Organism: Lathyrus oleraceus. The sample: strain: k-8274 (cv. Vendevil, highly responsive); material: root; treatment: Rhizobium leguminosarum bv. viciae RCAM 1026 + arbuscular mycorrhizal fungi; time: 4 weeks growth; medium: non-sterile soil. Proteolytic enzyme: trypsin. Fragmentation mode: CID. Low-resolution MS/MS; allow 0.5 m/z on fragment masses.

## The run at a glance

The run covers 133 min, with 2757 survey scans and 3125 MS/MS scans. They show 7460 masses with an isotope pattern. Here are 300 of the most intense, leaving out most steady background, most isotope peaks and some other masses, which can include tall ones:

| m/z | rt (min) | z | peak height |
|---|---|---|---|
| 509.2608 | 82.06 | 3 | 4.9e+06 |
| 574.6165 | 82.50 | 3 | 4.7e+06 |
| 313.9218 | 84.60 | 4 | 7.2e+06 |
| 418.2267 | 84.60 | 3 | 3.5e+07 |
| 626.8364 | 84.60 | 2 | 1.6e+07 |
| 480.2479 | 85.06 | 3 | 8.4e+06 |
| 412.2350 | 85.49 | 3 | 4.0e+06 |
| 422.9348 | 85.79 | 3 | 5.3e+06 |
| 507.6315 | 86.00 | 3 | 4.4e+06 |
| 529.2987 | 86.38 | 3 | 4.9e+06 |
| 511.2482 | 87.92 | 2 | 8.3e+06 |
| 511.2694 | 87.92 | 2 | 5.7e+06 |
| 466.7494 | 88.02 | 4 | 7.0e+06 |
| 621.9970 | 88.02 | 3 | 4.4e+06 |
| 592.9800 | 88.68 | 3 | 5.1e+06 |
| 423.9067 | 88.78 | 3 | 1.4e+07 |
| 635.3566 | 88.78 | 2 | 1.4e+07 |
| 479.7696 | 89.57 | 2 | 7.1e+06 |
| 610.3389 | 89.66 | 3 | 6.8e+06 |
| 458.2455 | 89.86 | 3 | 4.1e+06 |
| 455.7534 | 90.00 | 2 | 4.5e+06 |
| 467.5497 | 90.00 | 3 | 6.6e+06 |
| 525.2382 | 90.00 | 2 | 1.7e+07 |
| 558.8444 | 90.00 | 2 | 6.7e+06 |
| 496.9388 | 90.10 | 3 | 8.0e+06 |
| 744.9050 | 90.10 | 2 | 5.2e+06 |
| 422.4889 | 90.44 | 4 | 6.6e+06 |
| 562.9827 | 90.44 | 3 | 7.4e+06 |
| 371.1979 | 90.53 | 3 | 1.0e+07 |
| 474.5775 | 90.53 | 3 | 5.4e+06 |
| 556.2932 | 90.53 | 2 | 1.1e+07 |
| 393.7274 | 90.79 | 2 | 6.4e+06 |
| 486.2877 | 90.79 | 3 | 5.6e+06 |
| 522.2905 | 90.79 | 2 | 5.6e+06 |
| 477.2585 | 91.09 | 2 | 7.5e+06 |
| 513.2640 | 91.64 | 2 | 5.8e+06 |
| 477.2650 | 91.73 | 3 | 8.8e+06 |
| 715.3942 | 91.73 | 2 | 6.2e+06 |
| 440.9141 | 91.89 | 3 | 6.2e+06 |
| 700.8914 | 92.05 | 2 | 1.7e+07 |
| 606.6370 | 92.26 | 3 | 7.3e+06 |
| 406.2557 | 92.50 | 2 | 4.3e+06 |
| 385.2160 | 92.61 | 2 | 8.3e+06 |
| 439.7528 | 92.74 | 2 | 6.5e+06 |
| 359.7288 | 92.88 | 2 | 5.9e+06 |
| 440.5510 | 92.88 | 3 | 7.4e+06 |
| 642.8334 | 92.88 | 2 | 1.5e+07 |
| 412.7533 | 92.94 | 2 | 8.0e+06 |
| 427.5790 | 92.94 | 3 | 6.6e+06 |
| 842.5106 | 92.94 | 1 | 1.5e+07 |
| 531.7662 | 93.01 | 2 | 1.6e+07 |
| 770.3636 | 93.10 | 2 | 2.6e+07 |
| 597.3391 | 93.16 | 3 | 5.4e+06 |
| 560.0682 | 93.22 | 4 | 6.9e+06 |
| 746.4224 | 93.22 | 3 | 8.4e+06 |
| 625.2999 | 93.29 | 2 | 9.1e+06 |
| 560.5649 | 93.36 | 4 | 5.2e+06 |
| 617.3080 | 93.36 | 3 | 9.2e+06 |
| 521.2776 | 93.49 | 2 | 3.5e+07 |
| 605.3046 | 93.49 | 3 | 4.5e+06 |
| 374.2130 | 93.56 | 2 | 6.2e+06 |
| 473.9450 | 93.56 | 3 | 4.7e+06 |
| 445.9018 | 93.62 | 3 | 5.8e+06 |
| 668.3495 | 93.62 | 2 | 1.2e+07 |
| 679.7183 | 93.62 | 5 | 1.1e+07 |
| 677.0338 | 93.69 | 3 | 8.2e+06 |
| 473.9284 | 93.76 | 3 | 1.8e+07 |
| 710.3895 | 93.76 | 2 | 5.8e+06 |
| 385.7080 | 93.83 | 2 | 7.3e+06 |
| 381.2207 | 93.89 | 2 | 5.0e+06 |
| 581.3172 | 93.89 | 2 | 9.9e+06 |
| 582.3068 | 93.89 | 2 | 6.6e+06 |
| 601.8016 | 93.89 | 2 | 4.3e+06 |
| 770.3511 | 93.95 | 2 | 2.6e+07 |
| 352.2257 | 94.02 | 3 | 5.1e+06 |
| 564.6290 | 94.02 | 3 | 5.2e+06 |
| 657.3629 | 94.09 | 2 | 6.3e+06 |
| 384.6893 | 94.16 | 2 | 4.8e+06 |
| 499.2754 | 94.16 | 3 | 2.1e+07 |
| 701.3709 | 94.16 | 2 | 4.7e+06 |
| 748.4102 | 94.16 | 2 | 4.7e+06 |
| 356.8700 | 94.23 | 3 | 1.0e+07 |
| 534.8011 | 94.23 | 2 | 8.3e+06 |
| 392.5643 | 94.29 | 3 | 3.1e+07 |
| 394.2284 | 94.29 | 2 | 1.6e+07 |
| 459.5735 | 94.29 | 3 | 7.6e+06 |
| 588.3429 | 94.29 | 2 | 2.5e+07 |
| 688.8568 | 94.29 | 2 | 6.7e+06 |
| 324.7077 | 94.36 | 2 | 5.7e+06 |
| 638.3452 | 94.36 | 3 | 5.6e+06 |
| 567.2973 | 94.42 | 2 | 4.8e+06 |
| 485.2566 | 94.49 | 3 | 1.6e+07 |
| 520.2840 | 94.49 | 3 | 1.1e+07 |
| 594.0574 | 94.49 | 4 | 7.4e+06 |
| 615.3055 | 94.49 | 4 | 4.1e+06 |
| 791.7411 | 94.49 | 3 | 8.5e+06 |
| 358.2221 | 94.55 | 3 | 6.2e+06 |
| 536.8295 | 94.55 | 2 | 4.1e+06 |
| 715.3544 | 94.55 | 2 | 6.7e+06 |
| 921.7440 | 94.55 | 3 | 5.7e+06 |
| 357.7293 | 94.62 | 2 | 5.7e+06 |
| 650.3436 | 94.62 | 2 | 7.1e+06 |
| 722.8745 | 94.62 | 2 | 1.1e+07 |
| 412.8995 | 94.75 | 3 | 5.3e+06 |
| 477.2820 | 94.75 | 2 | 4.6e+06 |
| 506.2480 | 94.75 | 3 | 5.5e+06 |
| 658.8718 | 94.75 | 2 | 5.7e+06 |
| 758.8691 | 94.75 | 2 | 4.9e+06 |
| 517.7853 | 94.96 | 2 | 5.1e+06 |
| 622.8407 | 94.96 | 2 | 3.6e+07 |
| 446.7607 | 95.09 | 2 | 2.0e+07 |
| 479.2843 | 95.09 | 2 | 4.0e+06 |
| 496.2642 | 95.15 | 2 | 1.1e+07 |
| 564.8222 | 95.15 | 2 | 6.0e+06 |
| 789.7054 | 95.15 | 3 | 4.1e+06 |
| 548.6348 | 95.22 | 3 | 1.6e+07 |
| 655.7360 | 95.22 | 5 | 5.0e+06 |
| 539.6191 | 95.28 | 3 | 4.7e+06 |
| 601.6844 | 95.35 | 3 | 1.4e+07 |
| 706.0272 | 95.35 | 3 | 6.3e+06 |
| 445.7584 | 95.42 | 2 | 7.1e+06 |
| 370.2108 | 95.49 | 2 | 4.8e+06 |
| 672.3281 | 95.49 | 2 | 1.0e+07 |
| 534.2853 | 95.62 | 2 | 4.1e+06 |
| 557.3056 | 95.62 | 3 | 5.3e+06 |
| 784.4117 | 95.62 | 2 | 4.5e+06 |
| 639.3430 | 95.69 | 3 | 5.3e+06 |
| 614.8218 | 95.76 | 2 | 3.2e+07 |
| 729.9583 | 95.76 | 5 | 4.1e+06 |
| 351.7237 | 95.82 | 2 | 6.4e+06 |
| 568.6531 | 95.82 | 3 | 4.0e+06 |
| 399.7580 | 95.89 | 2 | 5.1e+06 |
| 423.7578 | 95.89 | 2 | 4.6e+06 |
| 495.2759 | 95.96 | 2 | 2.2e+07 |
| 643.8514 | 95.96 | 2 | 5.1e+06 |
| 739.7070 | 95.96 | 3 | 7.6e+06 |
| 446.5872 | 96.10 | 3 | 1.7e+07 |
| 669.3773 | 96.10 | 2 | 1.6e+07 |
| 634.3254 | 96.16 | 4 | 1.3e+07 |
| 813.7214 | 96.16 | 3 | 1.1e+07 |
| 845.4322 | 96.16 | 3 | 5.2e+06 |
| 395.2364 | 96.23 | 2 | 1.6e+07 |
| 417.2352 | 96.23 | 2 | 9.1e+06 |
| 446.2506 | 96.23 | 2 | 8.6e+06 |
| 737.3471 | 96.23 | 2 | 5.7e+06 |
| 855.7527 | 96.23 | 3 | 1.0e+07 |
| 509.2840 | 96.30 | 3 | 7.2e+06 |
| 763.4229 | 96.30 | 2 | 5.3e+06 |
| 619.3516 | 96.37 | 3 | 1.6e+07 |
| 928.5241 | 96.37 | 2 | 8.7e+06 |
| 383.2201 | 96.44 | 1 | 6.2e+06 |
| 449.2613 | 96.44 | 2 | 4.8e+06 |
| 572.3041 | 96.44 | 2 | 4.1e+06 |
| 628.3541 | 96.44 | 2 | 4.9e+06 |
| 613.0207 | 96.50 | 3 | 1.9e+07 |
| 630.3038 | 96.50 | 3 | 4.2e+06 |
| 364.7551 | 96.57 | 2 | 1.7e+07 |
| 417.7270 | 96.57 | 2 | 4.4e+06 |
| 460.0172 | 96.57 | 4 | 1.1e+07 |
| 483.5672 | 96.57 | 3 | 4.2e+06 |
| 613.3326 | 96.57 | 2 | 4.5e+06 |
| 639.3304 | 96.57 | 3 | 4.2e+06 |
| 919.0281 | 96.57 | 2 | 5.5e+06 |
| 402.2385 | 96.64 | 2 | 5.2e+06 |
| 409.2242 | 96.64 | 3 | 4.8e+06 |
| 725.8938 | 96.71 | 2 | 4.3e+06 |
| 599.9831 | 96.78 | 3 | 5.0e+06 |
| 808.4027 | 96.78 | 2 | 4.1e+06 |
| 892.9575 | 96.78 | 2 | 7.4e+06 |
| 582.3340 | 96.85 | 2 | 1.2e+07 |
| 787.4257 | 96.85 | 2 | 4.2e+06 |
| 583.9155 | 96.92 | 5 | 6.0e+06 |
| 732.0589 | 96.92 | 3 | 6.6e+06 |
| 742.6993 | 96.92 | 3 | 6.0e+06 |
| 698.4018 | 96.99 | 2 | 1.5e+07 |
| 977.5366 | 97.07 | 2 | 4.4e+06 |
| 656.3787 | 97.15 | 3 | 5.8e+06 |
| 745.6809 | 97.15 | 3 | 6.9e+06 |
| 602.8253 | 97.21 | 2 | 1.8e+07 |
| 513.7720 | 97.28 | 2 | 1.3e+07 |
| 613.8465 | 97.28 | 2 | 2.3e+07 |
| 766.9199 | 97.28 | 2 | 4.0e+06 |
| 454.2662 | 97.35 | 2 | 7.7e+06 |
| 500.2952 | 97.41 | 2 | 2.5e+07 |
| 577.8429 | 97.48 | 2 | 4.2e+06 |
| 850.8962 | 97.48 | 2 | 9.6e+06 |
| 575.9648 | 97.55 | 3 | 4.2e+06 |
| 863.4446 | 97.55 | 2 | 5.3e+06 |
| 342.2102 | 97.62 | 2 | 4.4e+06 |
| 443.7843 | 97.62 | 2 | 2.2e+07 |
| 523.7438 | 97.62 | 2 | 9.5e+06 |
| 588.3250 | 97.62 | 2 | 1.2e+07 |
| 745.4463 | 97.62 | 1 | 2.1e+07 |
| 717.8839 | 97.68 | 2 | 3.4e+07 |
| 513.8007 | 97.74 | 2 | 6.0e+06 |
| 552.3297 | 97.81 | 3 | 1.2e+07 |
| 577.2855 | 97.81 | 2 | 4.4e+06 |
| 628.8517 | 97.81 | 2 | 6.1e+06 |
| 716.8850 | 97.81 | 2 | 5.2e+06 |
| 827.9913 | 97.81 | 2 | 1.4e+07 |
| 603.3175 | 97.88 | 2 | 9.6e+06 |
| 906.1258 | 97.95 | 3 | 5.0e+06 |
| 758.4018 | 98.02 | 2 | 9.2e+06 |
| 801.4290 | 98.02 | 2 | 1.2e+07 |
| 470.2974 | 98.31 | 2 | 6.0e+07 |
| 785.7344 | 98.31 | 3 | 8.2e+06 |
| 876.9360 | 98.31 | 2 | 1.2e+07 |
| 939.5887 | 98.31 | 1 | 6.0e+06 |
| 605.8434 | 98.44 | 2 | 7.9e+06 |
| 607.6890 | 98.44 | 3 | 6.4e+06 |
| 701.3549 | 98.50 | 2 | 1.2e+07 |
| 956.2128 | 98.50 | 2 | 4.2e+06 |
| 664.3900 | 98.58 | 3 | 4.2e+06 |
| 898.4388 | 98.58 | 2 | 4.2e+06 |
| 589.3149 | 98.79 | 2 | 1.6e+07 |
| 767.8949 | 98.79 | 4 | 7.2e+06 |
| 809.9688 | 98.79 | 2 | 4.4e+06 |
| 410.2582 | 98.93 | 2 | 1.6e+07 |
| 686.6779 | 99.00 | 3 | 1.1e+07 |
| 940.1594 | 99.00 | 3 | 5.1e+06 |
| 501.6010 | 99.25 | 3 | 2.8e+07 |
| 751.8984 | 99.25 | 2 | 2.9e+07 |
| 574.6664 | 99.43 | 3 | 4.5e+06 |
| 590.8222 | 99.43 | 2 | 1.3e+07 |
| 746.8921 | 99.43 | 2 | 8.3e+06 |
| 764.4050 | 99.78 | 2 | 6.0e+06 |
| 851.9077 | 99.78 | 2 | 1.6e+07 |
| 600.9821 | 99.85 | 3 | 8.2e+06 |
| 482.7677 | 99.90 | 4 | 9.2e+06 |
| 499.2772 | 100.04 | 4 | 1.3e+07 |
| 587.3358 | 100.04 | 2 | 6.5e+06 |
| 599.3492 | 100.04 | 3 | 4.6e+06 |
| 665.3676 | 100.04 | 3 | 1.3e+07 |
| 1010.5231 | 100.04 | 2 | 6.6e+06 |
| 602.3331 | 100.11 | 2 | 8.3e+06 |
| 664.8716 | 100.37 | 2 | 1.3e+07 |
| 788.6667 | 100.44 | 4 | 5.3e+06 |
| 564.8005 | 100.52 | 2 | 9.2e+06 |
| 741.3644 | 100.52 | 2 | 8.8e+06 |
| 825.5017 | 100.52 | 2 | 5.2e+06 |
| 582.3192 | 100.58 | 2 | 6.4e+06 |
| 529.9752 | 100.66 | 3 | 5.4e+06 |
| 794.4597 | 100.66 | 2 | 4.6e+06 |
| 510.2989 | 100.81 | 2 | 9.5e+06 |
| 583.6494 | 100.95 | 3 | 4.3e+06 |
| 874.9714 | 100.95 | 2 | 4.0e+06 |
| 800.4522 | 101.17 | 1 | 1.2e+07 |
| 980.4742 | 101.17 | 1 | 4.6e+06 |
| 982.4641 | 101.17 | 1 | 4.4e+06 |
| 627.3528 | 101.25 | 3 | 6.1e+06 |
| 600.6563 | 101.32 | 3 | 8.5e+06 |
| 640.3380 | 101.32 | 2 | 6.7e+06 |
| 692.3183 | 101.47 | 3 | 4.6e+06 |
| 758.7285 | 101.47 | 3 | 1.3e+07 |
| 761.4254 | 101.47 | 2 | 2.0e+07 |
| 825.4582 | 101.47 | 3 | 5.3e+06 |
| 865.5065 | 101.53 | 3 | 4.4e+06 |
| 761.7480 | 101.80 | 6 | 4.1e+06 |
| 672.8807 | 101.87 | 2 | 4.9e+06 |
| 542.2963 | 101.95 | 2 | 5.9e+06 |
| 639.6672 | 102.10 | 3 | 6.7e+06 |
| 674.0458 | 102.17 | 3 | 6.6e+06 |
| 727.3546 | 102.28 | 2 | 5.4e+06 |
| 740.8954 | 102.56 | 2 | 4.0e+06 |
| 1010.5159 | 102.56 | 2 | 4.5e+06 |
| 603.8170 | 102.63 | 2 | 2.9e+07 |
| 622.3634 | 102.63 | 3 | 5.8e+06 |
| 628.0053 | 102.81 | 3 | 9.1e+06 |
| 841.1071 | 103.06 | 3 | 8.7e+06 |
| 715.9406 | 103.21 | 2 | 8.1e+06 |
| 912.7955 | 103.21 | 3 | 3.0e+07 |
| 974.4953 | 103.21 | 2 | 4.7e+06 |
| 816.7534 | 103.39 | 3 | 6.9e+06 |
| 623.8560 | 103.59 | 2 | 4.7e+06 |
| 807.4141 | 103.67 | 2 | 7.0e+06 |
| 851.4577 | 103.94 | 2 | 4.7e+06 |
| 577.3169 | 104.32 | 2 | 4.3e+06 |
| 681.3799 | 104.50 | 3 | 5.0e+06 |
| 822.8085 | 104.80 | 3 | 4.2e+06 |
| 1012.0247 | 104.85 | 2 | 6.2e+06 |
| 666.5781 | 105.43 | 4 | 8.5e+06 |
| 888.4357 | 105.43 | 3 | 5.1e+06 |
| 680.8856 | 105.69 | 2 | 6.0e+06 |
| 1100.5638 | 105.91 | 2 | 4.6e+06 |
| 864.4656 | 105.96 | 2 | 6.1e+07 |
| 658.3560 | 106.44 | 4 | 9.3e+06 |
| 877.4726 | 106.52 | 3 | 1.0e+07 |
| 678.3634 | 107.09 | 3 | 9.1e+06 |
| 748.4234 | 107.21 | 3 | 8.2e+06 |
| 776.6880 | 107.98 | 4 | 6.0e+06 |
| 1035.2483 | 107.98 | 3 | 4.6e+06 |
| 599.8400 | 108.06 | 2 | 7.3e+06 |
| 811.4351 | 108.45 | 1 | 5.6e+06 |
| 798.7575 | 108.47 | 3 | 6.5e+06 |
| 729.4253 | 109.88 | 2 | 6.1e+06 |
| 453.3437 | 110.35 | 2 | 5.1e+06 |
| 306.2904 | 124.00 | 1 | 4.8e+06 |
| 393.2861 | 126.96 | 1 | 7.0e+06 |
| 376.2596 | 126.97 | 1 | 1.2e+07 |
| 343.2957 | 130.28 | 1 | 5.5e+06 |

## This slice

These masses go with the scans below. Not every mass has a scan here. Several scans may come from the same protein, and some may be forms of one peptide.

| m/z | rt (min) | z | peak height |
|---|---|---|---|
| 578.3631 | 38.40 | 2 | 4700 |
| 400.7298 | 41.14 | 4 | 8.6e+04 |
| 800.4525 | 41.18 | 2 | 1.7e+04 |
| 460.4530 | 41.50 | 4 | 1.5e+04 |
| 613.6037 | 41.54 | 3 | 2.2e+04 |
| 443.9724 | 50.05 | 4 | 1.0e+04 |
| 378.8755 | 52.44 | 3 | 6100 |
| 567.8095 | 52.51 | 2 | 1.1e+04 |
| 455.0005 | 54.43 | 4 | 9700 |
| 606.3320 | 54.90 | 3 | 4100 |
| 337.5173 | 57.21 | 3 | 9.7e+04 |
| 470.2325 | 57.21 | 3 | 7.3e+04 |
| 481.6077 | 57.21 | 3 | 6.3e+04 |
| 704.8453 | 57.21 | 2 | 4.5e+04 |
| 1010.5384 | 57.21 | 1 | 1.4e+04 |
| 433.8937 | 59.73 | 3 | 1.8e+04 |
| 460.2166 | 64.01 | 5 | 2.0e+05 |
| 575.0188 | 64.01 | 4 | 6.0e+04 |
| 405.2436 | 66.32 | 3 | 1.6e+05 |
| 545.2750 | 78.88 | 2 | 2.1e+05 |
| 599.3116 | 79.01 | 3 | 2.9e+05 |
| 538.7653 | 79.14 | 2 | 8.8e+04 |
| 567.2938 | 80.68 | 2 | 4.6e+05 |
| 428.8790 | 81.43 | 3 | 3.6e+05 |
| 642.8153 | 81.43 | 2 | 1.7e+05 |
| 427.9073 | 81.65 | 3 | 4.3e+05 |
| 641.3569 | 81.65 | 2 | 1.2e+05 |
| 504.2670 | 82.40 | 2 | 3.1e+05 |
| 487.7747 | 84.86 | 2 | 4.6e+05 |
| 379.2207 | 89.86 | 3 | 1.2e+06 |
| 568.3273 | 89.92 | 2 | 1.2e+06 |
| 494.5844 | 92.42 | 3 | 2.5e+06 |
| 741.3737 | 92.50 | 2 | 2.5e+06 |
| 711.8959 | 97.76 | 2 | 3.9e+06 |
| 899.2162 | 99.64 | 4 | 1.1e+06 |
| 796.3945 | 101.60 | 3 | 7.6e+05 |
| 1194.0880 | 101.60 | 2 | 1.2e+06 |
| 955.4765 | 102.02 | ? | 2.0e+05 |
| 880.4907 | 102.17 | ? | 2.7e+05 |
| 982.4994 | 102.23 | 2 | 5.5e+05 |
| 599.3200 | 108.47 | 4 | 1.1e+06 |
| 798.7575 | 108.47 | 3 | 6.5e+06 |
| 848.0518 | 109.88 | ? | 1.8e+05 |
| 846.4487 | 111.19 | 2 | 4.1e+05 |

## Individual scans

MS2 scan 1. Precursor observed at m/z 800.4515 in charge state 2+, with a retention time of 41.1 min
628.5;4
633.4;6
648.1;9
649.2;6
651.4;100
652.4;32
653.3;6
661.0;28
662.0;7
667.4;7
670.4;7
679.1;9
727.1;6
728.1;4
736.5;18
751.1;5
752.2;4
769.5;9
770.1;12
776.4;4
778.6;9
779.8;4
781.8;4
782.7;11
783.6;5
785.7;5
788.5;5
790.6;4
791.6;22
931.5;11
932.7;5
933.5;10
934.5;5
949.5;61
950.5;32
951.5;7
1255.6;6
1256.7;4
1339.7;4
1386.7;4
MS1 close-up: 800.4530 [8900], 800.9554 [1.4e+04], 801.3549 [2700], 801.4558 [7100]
Identified fragments:
b6: 651.4
y9: 949.5
b6 M+1: 652.4
y9 M+1: 950.5
parent-H2O 2+: 791.6
y9-H2O: 931.5
b9: 933.5
b13 2+: 679.1
y6: 667.4
b12: 1255.6
b6-H2O: 633.4
y9-H2O M+1: 932.7
b9 M+1: 934.5
y13: 1386.7
b12 M+1: 1256.7
b13-NH3: 1339.7
Candidates: {"GRPPKDPNAPPKTPK": "highly likely, 90%"}

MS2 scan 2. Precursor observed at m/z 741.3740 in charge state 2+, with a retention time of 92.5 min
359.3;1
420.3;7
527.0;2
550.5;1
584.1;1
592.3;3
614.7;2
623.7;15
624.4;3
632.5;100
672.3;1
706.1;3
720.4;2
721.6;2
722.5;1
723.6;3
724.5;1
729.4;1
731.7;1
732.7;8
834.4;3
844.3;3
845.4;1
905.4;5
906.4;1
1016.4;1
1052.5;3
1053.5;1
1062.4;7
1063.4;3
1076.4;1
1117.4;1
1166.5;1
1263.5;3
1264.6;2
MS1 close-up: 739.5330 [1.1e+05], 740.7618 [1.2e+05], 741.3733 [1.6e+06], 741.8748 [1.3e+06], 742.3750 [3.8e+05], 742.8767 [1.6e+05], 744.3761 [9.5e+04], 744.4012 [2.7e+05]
Identified fragments:
y12 2+: 632.5
y12-H2O 2+ or y12-NH3 2+: 623.7
y4: 420.3
b10: 1062.4
y9: 905.4
y6: 592.3
y12: 1263.5
y13 2+: 706.1
y10: 1052.5
b10 M+1: 1063.4
y8: 834.4
y12 M+1: 1264.6
y9 M+1: 906.4
y10 M+1: 1053.5
Candidates: {"AFPNFANKGDTATK": "almost certain, 99%"}

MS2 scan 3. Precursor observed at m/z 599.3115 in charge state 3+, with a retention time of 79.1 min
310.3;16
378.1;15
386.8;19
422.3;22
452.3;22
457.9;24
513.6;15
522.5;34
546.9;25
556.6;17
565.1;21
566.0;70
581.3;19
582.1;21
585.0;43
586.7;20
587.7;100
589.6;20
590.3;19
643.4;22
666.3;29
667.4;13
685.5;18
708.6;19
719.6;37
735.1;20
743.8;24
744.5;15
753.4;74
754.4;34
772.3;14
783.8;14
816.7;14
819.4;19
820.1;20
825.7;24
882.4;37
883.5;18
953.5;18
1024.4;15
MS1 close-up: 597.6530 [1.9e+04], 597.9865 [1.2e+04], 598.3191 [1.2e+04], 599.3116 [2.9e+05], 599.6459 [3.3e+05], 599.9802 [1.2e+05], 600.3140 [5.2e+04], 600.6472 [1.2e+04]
Identified fragments:
y7: 753.4
b11 2+: 566.0
y13 2+: 719.6
y8: 882.4
b10 2+: 522.5
y7 M+1: 754.4
y6: 666.3
y15 3+: 546.9
b16 2+: 825.7
b9 2+: 457.9
b15 2+: 743.8
y4: 452.3
b8 2+: 422.3
b6: 643.4
b14 2+: 708.6
b7 2+: 386.8
y15 2+: 819.4
y9: 953.5
y8 M+1: 883.5
y2: 310.3
y10: 1024.4
y14 2+: 783.8
b7: 772.3
y6 M+1: 667.4
Candidates: {"TGAERKEAAESTLAAYK": "almost certain, 99%"}

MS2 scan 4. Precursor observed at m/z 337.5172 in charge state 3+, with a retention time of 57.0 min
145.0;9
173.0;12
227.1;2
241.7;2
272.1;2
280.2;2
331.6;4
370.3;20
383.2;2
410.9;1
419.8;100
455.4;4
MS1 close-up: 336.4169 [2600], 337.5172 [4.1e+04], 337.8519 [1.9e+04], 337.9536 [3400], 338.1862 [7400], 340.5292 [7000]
Identified fragments:
y8 2+: 419.8
y7 2+: 370.3
b2: 173.0
a2: 145.0
y9 2+: 455.4
parent-H2O 3+: 331.6
Candidates: {"TAVGAEVAHR": "almost certain, 99%"}

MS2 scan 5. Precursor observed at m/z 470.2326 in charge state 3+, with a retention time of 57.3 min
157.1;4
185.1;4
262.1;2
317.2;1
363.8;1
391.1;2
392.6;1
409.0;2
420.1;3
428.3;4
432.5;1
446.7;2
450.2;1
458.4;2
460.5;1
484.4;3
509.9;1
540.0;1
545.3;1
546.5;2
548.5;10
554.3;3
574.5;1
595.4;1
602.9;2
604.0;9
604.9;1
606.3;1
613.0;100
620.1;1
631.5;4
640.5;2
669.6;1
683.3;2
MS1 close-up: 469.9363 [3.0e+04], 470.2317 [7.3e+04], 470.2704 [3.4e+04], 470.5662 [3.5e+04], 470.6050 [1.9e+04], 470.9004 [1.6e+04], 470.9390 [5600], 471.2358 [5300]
Identified fragments:
y9 2+: 613.0
y8 2+: 548.5
y9-H2O 2+: 604.0
b2: 185.1
b7 2+: 428.3
y7 2+: 484.4
y4: 554.3
y6 2+: 420.1
y3: 391.1
Candidates: {"AIEQQREYESR": "almost certain, 99%"}

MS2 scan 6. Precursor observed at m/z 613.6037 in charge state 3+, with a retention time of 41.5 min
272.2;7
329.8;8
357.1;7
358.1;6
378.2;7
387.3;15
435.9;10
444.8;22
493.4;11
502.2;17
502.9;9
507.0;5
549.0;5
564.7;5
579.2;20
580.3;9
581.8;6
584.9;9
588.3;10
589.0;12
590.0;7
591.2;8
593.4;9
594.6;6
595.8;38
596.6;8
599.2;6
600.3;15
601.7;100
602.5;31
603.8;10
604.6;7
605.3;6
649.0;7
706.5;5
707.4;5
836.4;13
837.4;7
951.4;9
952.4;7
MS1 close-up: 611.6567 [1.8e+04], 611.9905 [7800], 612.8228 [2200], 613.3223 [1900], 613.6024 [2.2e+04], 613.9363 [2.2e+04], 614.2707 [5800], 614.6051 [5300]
Identified fragments:
b7 2+: 444.8
y5: 579.2
b8 2+: 502.2
b6 2+: 387.3
y7: 836.4
b8-H2O 2+: 493.4
b7-H2O 2+: 435.9
y8: 951.4
y5 M+1: 580.3
y10 2+: 591.2
b4 2+: 272.2
y7 M+1: 837.4
y11 2+: 649.0
y6: 707.4
y12 2+: 706.5
Candidates: {"RRDDDDDDEKPSYGR": "almost certain, 99%"}

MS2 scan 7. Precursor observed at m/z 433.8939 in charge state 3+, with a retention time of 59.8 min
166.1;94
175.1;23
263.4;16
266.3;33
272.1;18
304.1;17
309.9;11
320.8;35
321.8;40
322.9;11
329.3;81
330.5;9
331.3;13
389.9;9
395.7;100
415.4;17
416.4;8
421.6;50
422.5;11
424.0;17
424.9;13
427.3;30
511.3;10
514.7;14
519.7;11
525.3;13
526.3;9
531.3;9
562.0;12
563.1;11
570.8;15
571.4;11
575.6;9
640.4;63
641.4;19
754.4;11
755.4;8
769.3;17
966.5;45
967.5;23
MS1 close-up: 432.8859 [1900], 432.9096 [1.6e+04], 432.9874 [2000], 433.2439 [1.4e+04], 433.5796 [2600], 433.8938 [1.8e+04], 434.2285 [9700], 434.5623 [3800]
Identified fragments:
y10 3+: 395.7
b6: 640.4
y5-H2O 2+: 321.8
b6 2+: 320.8
y4 2+: 266.3
y1: 175.1
b6 M+1: 641.4
b2: 272.1
y2: 304.1
b7: 769.3
b5 2+: 263.4
y9 2+: 514.7
b5: 525.3
y4: 531.3
Candidates: {"DRPGVDEVKER": "almost certain, 99%"}

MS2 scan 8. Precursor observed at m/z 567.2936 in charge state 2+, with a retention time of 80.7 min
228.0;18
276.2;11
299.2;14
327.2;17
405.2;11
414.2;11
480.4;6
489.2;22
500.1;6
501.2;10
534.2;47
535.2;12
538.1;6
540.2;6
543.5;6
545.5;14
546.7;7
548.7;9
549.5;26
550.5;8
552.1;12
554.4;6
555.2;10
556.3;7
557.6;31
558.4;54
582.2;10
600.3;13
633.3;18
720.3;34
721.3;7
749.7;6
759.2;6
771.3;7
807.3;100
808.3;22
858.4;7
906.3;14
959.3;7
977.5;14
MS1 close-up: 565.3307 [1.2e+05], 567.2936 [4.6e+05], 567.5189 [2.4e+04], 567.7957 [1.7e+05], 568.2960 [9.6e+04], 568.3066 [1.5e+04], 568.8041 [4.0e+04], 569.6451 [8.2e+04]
Identified fragments:
y7: 807.3
parent-H2O 2+: 558.4
y4: 534.2
y6: 720.3
y7 M+1: 808.3
y9 2+: 489.2
b3: 228.0
y5: 633.3
b4: 327.2
y8: 906.3
y9: 977.5
a4: 299.2
b7: 600.3
y4 M+1: 535.2
y2: 276.2
b5: 414.2
y3: 405.2
b6: 501.2
b9: 858.4
y6 M+1: 721.3
Candidates: {"GVAVSSVEETR": "almost certain, 99%"}

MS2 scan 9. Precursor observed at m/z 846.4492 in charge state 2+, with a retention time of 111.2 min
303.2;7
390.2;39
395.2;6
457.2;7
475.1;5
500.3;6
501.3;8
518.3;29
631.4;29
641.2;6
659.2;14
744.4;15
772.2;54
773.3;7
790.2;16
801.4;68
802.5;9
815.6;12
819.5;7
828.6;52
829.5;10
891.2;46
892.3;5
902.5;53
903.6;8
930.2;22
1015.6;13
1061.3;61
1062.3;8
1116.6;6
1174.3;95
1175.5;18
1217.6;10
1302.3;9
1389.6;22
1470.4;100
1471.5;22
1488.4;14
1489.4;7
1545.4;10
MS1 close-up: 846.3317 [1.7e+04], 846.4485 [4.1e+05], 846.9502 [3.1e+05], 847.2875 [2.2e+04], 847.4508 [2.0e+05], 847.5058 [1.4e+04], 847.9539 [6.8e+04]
Identified fragments:
b11: 1174.3
y8: 801.4
b10: 1061.3
b7-H2O: 772.2
y9: 902.5
b8: 891.2
y4: 390.2
y5: 518.3
y6: 631.4
b9-H2O: 930.2
b13 or y14: 1389.6
b11 M+1: 1175.5
b7: 790.2
y7: 744.4
b6-H2O: 659.2
b14: 1488.4
y10: 1015.6
y12: 1217.6
b15: 1545.4
b12: 1302.3
y8 M+1: 802.5
b10 M+1: 1062.3
y9 M+1: 903.6
y3: 303.2
b4-H2O: 457.2
b14 M+1: 1489.4
b7-H2O M+1: 773.3
y11: 1116.6
b4: 475.1
b8 M+1: 892.3
Candidates: {"[Acetyl]-METATTLTGLLQSVGK": "almost certain, 99%"}

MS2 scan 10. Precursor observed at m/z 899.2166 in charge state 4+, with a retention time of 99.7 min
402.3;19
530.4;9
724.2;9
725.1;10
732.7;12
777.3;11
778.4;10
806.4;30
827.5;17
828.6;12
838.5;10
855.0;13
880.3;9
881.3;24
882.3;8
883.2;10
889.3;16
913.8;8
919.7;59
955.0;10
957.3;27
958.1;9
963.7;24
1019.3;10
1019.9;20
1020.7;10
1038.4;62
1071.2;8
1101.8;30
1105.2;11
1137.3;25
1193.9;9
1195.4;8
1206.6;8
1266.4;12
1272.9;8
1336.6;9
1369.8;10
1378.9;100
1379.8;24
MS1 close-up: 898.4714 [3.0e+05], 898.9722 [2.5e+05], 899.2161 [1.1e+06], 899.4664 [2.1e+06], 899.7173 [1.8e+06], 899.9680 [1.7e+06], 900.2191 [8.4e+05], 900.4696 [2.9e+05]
Identified fragments:
y26 2+: 1378.9
y30 3+: 1038.4
y26 3+: 919.7
y20 2+: 1101.8
b19 2+ or y27 3+: 957.3
y21 2+: 1137.3
y18 2+: 963.7
y19 2+: 1019.9
y32 3+: 1105.2
y26-H2O 2+: 1369.8
b9: 838.5
y22 2+: 1193.9
y24 2+: 1272.9
y31 3+: 1071.2
y12-H2O: 1195.4
Candidates: {"APITVGDAIPDGTLAYLDEENKPQSVSIHSLSAGK": "highly likely, 90%"}

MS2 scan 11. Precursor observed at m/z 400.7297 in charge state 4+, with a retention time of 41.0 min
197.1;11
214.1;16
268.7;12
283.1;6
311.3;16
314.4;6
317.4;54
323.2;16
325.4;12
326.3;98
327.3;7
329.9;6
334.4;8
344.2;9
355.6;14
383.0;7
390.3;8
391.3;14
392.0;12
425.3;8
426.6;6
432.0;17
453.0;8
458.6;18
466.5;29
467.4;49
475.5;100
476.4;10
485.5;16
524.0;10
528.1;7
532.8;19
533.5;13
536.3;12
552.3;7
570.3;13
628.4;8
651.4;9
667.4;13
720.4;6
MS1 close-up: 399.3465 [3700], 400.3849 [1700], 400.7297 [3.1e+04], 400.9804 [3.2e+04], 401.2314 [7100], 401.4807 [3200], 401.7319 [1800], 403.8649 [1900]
Identified fragments:
y9 2+: 475.5
b6 2+: 326.3
y9 3+: 317.4
b9 2+: 467.4
y10 2+: 532.8
b8 2+: 432.0
b2: 214.1
b3 or y9-H2O 3+: 311.3
y5: 570.3
y6: 667.4
b5: 536.3
b5 2+: 268.7
b2-NH3: 197.1
y10-H2O 2+: 524.0
b6: 651.4
y6 2+: 334.4
b12 2+: 628.4
b4-H2O: 390.3
y5-H2O: 552.3
a3: 283.1
Candidates: {"GRPPKDPNAPPKTPK": "almost certain, 99%"}

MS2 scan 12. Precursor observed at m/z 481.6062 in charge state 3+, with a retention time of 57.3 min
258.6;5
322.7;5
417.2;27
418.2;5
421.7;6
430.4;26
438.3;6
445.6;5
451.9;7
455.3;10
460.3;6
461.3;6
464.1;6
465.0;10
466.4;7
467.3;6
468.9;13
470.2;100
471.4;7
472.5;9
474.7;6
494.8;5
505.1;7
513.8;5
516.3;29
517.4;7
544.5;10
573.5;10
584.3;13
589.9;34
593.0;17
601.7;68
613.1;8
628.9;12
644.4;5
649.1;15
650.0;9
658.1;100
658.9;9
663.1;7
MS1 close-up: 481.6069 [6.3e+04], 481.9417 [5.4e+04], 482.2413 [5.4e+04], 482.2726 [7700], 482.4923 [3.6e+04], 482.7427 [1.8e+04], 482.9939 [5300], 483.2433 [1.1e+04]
Identified fragments:
y11 2+: 658.1
y10 2+: 601.7
y4: 516.3
y3: 417.2
y7 2+: 430.4
y11-H2O 2+: 649.1
b5: 584.3
y9 2+: 544.5
b4: 455.3
y4 M+1: 517.4
b4-NH3: 438.3
y3 M+1: 418.2
b9 2+: 513.8
y5: 644.4
y8 2+: 494.8
Candidates: {"KLNVETNKVQNR": "almost certain, 99%"}

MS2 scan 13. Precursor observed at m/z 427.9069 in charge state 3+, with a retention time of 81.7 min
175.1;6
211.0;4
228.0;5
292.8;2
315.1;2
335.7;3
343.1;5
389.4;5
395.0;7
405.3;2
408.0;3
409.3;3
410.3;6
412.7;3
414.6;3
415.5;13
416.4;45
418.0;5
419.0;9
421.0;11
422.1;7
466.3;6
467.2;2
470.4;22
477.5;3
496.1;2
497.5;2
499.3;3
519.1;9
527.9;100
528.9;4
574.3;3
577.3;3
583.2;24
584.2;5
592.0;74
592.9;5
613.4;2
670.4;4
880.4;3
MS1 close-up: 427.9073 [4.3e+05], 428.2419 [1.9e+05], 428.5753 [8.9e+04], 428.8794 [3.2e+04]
Identified fragments:
y8 2+: 527.9
y9 2+: 592.0
y9-H2O 2+ or y9-NH3 2+: 583.2
y7 2+: 470.4
y8-H2O 2+: 519.1
y1: 175.1
y3: 466.3
b3: 343.1
y5: 670.4
b4: 499.3
y4: 613.4
y3 M+1: 467.2
a3: 315.1
Candidates: {"VQDRIGFYKR": "almost certain, 99%"}

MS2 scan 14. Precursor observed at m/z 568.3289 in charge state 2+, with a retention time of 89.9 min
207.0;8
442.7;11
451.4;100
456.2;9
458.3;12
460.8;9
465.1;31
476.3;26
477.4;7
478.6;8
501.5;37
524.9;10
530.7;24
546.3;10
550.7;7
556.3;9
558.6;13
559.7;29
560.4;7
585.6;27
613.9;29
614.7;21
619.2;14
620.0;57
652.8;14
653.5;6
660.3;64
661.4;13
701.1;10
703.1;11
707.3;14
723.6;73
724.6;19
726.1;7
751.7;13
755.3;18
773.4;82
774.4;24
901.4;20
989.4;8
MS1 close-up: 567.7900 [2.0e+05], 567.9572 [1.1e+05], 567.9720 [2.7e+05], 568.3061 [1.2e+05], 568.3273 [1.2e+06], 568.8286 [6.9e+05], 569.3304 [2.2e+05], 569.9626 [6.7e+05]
Identified fragments:
y8 2+: 451.4
y7: 773.4
y6: 660.3
b4: 476.3
y7 M+1: 774.4
y8 or b8-NH3: 901.4
y7-H2O: 755.3
y6 M+1: 661.4
b4-H2O: 458.3
y9 2+: 524.9
y5: 546.3
b9: 989.4
a2: 207.0
b4 M+1: 477.4
Candidates: {"SFKINSQLAK": "almost certain, 99%"}

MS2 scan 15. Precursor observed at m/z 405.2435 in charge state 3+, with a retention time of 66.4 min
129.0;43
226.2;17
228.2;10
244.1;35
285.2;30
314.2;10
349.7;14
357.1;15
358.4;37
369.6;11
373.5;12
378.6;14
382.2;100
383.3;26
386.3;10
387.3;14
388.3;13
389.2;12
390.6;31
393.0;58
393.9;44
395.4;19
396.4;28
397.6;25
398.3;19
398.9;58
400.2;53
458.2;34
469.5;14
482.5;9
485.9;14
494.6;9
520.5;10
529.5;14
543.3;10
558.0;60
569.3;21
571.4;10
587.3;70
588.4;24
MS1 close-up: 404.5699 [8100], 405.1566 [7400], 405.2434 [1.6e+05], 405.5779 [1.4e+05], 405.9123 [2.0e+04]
Identified fragments:
b4-H2O: 382.2
y5: 587.3
y10 2+: 558.0
b4: 400.2
a2 or y1-H2O: 129.0
y6 2+: 358.4
y2: 244.1
y4: 458.2
b3 or y5-H2O 2+: 285.2
b4-H2O M+1: 383.3
y5 M+1: 588.4
y2-H2O: 226.2
y3: 357.1
b9 2+: 485.9
b7 2+: 378.6
y9 2+: 529.5
b7-H2O 2+: 369.6
b6 2+: 314.2
Candidates: {"VGKDVKETLPK": "almost certain, 99%"}

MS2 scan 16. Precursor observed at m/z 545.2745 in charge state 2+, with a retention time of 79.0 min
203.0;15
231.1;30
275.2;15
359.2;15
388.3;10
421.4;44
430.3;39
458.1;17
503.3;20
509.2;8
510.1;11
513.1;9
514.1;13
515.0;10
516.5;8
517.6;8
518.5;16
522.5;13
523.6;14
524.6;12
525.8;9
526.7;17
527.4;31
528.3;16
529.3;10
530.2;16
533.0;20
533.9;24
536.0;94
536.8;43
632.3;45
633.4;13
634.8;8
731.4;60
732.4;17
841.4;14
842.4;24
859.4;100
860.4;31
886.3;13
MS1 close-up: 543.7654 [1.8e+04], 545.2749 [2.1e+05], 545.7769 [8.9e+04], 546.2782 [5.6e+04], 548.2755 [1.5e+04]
Identified fragments:
y8: 859.4
parent-H2O 2+: 536.0
y7: 731.4
y6: 632.3
y8 2+: 430.3
y8 M+1: 860.4
b2: 231.1
y8-NH3: 842.4
y5: 503.3
b4: 458.1
y7 M+1: 732.4
b3: 359.2
y3: 275.2
a2: 203.0
y6 M+1: 633.4
b8: 886.3
y4: 388.3
Candidates: {"TEQVEDIAGK": "almost certain, 99%"}

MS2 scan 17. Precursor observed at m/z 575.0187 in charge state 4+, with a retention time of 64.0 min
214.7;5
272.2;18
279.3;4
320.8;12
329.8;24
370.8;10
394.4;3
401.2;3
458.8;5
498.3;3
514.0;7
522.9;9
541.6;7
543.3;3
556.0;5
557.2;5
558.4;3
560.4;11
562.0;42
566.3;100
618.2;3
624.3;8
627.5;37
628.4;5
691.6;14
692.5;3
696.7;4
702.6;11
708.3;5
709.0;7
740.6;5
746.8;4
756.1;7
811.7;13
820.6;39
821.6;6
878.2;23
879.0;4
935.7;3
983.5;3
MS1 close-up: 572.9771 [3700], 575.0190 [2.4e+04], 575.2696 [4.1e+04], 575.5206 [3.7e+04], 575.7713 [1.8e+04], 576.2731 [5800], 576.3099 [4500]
Identified fragments:
y13 2+: 820.6
y10 2+: 627.5
b5 2+: 329.8
y14 2+: 878.2
b4 2+: 272.2
y11 2+: 691.6
y13-H2O 2+ or y13-NH3 2+: 811.7
b5-H2O 2+: 320.8
b8 2+: 522.9
y12 2+: 756.1
b3 2+: 214.7
y4 2+: 279.3
b4: 543.3
b6 2+: 394.4
y15 2+: 935.7
y3: 401.2
Candidates: {"RRDDDEEKPSYGYERPER": "almost certain, 99%"}

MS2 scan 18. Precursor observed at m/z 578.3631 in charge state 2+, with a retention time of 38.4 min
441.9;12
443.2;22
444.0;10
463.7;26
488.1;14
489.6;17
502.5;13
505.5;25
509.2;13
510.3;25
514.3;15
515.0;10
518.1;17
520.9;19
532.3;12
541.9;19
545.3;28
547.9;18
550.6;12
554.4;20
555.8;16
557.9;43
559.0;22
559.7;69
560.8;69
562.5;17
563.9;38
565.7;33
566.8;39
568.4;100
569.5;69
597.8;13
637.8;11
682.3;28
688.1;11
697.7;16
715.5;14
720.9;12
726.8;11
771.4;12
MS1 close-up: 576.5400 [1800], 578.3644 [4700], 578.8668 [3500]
Identified fragments: -
Candidates: unidentified

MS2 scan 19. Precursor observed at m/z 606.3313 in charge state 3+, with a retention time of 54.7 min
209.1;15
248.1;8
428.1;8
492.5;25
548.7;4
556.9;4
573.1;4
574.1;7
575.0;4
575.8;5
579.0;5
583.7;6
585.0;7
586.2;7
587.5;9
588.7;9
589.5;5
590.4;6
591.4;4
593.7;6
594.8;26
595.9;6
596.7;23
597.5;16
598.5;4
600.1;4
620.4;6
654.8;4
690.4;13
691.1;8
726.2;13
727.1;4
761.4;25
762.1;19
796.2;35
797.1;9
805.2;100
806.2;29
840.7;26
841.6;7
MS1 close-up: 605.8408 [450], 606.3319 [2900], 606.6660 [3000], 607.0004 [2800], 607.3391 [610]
Identified fragments:
y16 2+: 805.2
y16-H2O 2+: 796.2
y17 2+: 840.7
y9 2+: 492.5
y15 2+: 761.4
y11-H2O 2+ or y11-NH3 2+: 596.7
b2: 209.1
y13 2+: 690.4
y14 2+: 726.2
y4: 428.1
b7-H2O: 590.4
y10 2+: 556.9
y12 2+: 654.8
Candidates: {"HASAAAVPESSKPRPGVR": "almost certain, 99%"}

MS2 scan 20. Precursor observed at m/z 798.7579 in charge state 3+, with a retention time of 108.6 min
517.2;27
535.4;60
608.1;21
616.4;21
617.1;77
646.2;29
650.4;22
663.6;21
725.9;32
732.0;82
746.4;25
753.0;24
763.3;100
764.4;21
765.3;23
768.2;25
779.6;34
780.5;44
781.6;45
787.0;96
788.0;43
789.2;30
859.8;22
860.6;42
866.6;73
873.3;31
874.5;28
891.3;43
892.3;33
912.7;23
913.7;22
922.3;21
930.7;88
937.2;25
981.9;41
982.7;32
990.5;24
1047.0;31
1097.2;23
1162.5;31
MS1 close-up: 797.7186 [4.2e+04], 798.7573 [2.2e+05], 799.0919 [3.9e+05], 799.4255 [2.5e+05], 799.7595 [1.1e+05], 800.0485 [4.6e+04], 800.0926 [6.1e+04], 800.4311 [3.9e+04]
Identified fragments:
y7: 763.3
b16 2+: 930.7
y19 3+: 732.0
y11 2+: 617.1
y5: 535.4
y8: 891.3
y17 2+: 981.9
b15 2+: 873.3
b10: 1162.5
y18 2+: 1047.0
b11 2+: 646.2
y5-H2O: 517.2
y9: 990.5
y19 2+: 1097.2
y6: 650.4
y7 M+1: 764.4
Candidates: {"NSTEVQKFIDELVKIDFPGSK": "almost certain, 99%"}

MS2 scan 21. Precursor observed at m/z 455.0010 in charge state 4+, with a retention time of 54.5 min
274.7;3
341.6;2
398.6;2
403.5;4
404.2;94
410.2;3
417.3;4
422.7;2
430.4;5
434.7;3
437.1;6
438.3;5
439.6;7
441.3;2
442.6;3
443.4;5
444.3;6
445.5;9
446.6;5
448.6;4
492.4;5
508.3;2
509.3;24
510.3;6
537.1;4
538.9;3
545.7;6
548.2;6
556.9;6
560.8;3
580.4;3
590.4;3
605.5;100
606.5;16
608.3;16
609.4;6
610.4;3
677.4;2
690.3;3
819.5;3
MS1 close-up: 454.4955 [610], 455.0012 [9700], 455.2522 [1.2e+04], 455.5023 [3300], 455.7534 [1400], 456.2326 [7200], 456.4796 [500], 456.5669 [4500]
Identified fragments:
y11 2+: 605.5
y11 3+: 404.2
b6: 509.3
b7: 608.3
b6 M+1: 510.3
b7 M+1: 609.4
y10 2+: 556.9
b5: 438.3
Candidates: {"HASAAAVPESSKPRPGVR": "almost certain, 99%"}

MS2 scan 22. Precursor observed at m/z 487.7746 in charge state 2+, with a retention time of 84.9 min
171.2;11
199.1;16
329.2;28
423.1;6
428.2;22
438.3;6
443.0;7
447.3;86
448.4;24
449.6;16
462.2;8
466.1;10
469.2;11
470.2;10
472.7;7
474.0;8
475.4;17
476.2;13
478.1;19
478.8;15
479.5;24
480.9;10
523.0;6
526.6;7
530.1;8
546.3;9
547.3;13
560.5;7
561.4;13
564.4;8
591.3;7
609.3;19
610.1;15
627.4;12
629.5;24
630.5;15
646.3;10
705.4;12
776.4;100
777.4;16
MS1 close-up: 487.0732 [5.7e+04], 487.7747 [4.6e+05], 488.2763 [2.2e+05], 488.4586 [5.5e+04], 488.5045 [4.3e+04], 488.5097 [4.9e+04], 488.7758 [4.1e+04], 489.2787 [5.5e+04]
Identified fragments:
y7: 776.4
y3: 329.2
y4: 428.2
b2: 199.1
y7 M+1: 777.4
parent-H2O 2+: 478.8
b5: 547.3
y6: 705.4
a2: 171.2
b6: 646.3
y5: 591.3
y8 2+: 438.3
Candidates: {"VVANYVGPR": "almost certain, 99%"}

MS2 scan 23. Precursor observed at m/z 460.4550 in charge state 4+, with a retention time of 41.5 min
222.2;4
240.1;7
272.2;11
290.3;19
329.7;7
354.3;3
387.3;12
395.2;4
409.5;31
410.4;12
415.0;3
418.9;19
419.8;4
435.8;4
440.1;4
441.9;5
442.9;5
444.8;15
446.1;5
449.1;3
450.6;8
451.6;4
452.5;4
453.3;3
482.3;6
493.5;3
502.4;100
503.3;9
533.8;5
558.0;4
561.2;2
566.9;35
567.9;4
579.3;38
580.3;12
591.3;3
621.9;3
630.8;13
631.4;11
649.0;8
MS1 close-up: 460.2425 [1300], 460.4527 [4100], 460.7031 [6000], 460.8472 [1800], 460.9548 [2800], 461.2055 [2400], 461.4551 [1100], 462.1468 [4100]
Same neutral mass as scan 6, in a different charge state and at about the same time. The peaks in common include scan 6's b4 2+, b6 2+, b7 2+, b8 2+, y5, y10 2+ and y11 2+.
Identified fragments:
b8 2+: 502.4
y5: 579.3
b9 2+: 566.9
y5 2+: 290.3
y7 2+: 418.9
b7 2+: 444.8
b10 2+: 630.8
b6 2+: 387.3
y5 M+1: 580.3
b4 2+: 272.2
y11 2+: 649.0
y4: 482.3
y9 2+: 533.8
y3: 395.2
y10 2+: 591.3
y5-H2O: 561.2
Candidates: {"RRDDDDDDEKPSYGR": "almost certain, 99%"}

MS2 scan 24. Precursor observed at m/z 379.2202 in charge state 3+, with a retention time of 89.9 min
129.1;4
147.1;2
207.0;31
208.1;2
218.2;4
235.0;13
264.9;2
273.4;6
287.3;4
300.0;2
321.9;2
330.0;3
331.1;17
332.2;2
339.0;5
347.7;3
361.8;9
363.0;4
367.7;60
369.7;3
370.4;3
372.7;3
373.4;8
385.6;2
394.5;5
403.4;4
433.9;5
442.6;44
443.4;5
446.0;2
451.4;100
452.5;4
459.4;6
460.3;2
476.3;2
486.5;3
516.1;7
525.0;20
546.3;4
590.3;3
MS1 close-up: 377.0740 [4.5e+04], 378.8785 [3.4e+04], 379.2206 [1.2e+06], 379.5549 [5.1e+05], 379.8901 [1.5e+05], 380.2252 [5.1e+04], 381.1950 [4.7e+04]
Same neutral mass as scan 14, at another charge and at about the same time. The peaks in common include scan 14's y5, y8 2+ and y9 2+.
Identified fragments:
y8 2+: 451.4
a2: 207.0
y9 2+: 525.0
y3: 331.1
b2: 235.0
parent-H2O 3+: 373.4
y2: 218.2
y5: 546.3
b7 2+: 403.4
y1-H2O: 129.1
b5: 590.3
y1: 147.1
Candidates: {"SFKINSQLAK": "almost certain, 99%"}

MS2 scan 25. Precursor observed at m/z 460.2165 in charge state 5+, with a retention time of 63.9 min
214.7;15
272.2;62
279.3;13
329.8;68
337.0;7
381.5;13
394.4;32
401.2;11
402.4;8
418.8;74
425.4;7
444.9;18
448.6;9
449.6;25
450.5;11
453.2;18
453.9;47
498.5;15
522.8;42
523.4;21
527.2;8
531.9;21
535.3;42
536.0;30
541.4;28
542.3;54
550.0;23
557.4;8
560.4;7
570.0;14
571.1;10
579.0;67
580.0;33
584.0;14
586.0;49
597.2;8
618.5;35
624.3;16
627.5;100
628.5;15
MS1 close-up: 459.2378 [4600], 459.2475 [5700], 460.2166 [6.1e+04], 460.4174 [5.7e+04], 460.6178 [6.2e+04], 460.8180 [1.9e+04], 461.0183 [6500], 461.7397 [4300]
The same neutral mass as scan 17, at another charge and at about the same time. Recurring here: scan 17's b3 2+, b4 2+, b5 2+, b6 2+, b8 2+, y3, y4 2+ and y10 2+.
Identified fragments:
y10 2+: 627.5
y10 3+: 418.8
b5 2+: 329.8
y9 2+: 579.0
b4 2+: 272.2
y14 3+: 586.0
y7 2+: 453.9
b8 2+: 522.8
b6 2+: 394.4
b3 2+: 214.7
y4 2+: 279.3
y3: 401.2
y4: 557.4
y6 2+: 425.4
Candidates: {"RRDDDEEKPSYGYERPER": "almost certain, 99%"}

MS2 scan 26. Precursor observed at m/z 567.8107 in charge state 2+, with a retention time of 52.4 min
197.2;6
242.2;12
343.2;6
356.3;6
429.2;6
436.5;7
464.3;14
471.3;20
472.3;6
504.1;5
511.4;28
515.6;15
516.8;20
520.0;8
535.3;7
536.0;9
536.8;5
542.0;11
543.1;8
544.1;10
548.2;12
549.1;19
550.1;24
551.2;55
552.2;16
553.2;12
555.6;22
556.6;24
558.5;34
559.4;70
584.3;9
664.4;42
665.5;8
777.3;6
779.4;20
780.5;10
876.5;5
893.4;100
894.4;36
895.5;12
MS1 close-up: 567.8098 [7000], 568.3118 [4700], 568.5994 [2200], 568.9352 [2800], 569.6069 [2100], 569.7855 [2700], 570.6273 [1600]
Identified fragments:
y8: 893.4
y5: 551.2
y6: 664.4
y8 M+1: 894.4
parent-H2O 2+: 558.5
y9 2+: 511.4
y7: 779.4
b4: 471.3
y5 M+1: 552.2
y4: 464.3
b2: 242.2
y7 M+1: 780.5
b5: 584.3
y6 M+1: 665.5
b4 M+1: 472.3
b3: 356.3
y8-NH3: 876.5
Candidates: {"LKNDISSTTR": "almost certain, 99%"}

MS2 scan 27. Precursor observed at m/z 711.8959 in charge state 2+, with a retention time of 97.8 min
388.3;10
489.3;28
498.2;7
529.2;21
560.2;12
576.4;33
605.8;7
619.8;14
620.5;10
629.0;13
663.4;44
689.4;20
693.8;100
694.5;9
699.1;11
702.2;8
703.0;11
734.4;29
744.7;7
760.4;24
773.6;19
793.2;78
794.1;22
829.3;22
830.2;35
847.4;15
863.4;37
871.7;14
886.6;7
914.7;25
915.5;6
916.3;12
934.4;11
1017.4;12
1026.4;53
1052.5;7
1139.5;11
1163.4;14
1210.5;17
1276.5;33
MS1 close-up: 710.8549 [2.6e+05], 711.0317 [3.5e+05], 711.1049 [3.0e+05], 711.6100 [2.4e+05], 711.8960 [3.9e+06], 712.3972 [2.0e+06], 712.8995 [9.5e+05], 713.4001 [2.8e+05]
Identified fragments:
y9: 1026.4
y6: 663.4
y8: 863.4
b12: 1276.5
y5: 576.4
y7: 734.4
y4: 489.3
b7: 760.4
b6: 689.4
y11: 1210.5
b8: 847.4
b11: 1163.4
b9-H2O: 916.3
b10-H2O: 1017.4
b5: 560.2
y10: 1139.5
parent-H2O 2+: 703.0
b9: 934.4
y3: 388.3
y11 2+: 605.8
Candidates: {"VLALYEASSTQIK": "almost certain, 99%"}

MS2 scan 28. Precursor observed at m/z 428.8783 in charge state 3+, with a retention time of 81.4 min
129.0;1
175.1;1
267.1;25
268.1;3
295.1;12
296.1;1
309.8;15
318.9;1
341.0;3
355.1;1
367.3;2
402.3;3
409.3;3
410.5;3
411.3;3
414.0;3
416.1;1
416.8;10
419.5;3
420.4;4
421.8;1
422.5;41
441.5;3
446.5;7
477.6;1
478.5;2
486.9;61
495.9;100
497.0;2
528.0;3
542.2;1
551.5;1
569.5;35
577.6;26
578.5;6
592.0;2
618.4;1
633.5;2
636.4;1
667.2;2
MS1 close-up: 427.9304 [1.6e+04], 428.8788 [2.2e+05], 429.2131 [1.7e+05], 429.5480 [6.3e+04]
Identified fragments:
y8 2+: 495.9
y8-H2O 2+: 486.9
y9 2+: 569.5
a2: 267.1
y5 2+: 309.8
b2: 295.1
y3: 402.3
b5: 667.2
y6 2+: 367.3
Candidates: {"FFEQDSEVKR": "highly likely, 95%"}

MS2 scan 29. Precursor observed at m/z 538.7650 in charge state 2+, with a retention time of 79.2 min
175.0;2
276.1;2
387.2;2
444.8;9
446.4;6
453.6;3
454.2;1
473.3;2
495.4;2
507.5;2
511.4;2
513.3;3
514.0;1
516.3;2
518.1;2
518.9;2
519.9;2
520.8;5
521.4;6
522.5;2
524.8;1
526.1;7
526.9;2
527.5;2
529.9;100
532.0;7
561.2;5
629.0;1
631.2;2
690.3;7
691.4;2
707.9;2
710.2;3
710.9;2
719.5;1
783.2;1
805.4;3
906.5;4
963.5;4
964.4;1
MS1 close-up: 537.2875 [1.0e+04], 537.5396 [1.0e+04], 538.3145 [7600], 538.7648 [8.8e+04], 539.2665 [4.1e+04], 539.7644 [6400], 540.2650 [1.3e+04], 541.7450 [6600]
Identified fragments:
parent-H2O 2+: 529.9
y8-H2O 2+: 444.8
y6: 690.3
y4: 446.4
y5: 561.2
y8: 906.5
y9: 963.5
y7: 805.4
y6 M+1: 691.4
b5: 516.3
b4: 387.2
y9 M+1: 964.4
Candidates: {"IGTDEDGLTR": "almost certain, 99%"}

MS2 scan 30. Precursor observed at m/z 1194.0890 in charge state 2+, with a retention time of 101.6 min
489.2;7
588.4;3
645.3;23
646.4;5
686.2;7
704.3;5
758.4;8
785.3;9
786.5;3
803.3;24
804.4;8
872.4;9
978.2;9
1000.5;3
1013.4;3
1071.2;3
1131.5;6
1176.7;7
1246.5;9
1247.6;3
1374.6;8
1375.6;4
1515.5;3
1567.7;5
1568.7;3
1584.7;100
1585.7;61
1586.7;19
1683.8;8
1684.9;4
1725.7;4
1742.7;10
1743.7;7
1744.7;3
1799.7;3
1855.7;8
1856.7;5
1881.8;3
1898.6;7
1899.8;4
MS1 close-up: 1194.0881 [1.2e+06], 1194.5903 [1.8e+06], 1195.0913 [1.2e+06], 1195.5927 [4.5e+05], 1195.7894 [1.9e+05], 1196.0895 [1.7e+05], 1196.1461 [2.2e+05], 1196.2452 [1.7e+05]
Identified fragments:
y14: 1584.7
y14 M+1: 1585.7
b8: 803.3
y6: 645.3
b16: 1742.7
y8: 872.4
y11: 1246.5
y18 2+: 978.2
b8-H2O: 785.3
y12: 1374.6
y7: 758.4
y15: 1683.8
y17: 1855.7
b8 M+1: 804.4
y4: 489.2
b7-H2O: 686.2
b16 M+1: 1743.7
y10: 1131.5
y6 M+1: 646.4
y17 M+1: 1856.7
b7: 704.3
y14-NH3: 1567.7
y15 M+1: 1684.9
y12 M+1: 1375.6
b16-NH3: 1725.7
b14: 1515.5
b10: 1013.4
y9: 1000.5
b8-H2O M+1: 786.5
y14-NH3 M+1: 1568.7
y11 M+1: 1247.6
b17: 1799.7
y5: 588.4
y20 2+: 1071.2
b18-NH3: 1881.8
Candidates: {"VFADVGDVPIQDMQNLGVNEAR": "almost certain, 99%"}

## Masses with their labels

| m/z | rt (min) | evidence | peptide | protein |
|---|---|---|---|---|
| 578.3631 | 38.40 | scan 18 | unassigned | - |
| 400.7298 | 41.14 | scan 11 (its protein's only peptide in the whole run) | GRPPKDPNAPPKTPK | HMG-I/Y (Q43877) (rests on one peptide) |
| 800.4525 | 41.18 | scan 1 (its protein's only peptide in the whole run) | GRPPKDPNAPPKTPK | HMG-I/Y (Q43877) (rests on one peptide) |
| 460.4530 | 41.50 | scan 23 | RRDDDDDDEKPSYGR | Uncharacterized protein (A0A9D5BFW8) |
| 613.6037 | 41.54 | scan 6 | RRDDDDDDEKPSYGR | Uncharacterized protein (A0A9D5BFW8) |
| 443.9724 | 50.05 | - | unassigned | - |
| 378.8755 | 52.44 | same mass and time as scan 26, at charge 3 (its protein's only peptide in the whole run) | LKNDISSTTR | GH18 domain-containing protein (A0A9D5BMA2) (rests on one peptide) |
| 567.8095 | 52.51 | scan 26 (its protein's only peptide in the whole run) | LKNDISSTTR | GH18 domain-containing protein (A0A9D5BMA2) (rests on one peptide) |
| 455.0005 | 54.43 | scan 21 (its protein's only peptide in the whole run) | HASAAAVPESSKPRPGVR | Protein METHYLENE BLUE SENSITIVITY 1 (A0A9D5B342) (rests on one peptide) |
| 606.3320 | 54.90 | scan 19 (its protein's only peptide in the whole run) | HASAAAVPESSKPRPGVR | Protein METHYLENE BLUE SENSITIVITY 1 (A0A9D5B342) (rests on one peptide) |
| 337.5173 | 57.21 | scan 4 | TAVGAEVAHR | Mitochondrial porin (A0A9D5BGC6) |
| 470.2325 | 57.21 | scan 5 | AIEQQREYESR | V-type proton ATPase subunit a (A0A9D4VTH7) |
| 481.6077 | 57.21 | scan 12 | KLNVETNKVQNR | Clathrin light chain (A0A9D5H0Z2) |
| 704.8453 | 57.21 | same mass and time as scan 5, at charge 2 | AIEQQREYESR | V-type proton ATPase subunit a (A0A9D4VTH7) |
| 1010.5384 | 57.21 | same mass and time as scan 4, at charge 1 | TAVGAEVAHR | Mitochondrial porin (A0A9D5BGC6) |
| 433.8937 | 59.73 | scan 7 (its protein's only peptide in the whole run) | DRPGVDEVKER | Enoyl-[acyl-carrier-protein] reductase, mitochondrial (A0A9D4X6T3) (rests on one peptide) |
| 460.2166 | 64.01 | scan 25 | RRDDDEEKPSYGYERPER | Uncharacterized protein (A0A9D5BFW8) |
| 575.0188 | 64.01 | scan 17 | RRDDDEEKPSYGYERPER | Uncharacterized protein (A0A9D5BFW8) |
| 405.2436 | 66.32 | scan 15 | VGKDVKETLPK | Clathrin light chain (A0A9D5H0Z2) |
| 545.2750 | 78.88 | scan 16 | TEQVEDIAGK | Succinate--CoA ligase [ADP-forming] subunit beta, mitochondrial (A0A9D4W4K5) |
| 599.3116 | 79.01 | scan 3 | TGAERKEAAESTLAAYK | 14-3-3 domain-containing protein (A0A9D4WQ46) |
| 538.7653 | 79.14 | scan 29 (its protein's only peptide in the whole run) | IGTDEDGLTR | Annexin (A0A9D4XHI7) (rests on one peptide) |
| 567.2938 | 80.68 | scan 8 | GVAVSSVEETR | Succinate--CoA ligase [ADP-forming] subunit beta, mitochondrial (A0A9D4W4K5) |
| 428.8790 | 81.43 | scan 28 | FFEQDSEVKR | Fe2OG dioxygenase domain-containing protein (A0A9D4XMC0) |
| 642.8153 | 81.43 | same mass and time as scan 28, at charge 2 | FFEQDSEVKR | Fe2OG dioxygenase domain-containing protein (A0A9D4XMC0) |
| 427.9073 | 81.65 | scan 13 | VQDRIGFYKR | chitinase (A0A9D5AE28) |
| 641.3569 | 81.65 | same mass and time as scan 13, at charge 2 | VQDRIGFYKR | chitinase (A0A9D5AE28) |
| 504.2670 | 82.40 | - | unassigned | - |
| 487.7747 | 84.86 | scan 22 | VVANYVGPR | Fe2OG dioxygenase domain-containing protein (A0A9D4XMC0) |
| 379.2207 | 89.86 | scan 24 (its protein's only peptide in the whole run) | SFKINSQLAK | Non-specific lipid-transfer protein (A0A9D5GYA8) (rests on one peptide) |
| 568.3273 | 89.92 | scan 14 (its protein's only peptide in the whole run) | SFKINSQLAK | Non-specific lipid-transfer protein (A0A9D5GYA8) (rests on one peptide) |
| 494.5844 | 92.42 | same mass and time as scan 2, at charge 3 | AFPNFANKGDTATK | chitinase (A0A9D5AE28) |
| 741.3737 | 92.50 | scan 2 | AFPNFANKGDTATK | chitinase (A0A9D5AE28) |
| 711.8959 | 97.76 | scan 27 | VLALYEASSTQIK | Plasma membrane-associated cation-binding protein 1 (A0A9D5BM68) |
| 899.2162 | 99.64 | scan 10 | APITVGDAIPDGTLAYLDEENKPQSVSIHSLSAGK | Glutaredoxin-dependent peroxiredoxin (A0A9D4YLS3) |
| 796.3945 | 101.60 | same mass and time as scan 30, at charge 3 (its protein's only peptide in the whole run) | VFADVGDVPIQDMQNLGVNEAR | arginase (A0A9D4WE54) (rests on one peptide) |
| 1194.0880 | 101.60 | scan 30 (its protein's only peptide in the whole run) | VFADVGDVPIQDMQNLGVNEAR | arginase (A0A9D4WE54) (rests on one peptide) |
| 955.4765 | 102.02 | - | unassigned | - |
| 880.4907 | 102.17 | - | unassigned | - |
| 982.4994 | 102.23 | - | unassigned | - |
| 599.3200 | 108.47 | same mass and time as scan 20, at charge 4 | NSTEVQKFIDELVKIDFPGSK | Plasma membrane-associated cation-binding protein 1 (A0A9D5BM68) |
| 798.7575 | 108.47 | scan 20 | NSTEVQKFIDELVKIDFPGSK | Plasma membrane-associated cation-binding protein 1 (A0A9D5BM68) |
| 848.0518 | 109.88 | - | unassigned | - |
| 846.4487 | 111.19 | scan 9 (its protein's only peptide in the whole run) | [Acetyl]-METATTLTGLLQSVGK | Oxalate--CoA ligase (A0A9D5GWX9) (rests on one peptide) |

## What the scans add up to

- Scans 2 and 13: 2 peptides of chitinase (KIW84_050016, A0A9D5AE28). These scans cover residues 107-120 and 278-287 of its 325 residues.
- Scans 6, 17, 23 and 25: 2 peptides of Uncharacterized protein (KIW84_011824, A0A9D5BFW8). These scans cover residues 277-309 of its 346 residues.
- Scans 8 and 16: 2 peptides of Succinate--CoA ligase [ADP-forming] subunit beta, mitochondrial (KIW84_061735, A0A9D4W4K5). These scans cover residues 49-59 and 101-110 of its 421 residues.
- Scans 12 and 15: 2 peptides of Clathrin light chain (KIW84_015471, A0A9D5H0Z2). These scans cover residues 157-168 and 266-276 of its 314 residues.
- Scans 20 and 27: 2 peptides of Plasma membrane-associated cation-binding protein 1 (KIW84_014233, A0A9D5BM68). These scans cover residues 55-67 and 81-101 of its 209 residues.
- Scans 22 and 28: 2 peptides of Fe2OG dioxygenase domain-containing protein (KIW84_046260, A0A9D4XMC0). These scans cover residues 120-129 and 300-308 of its 369 residues.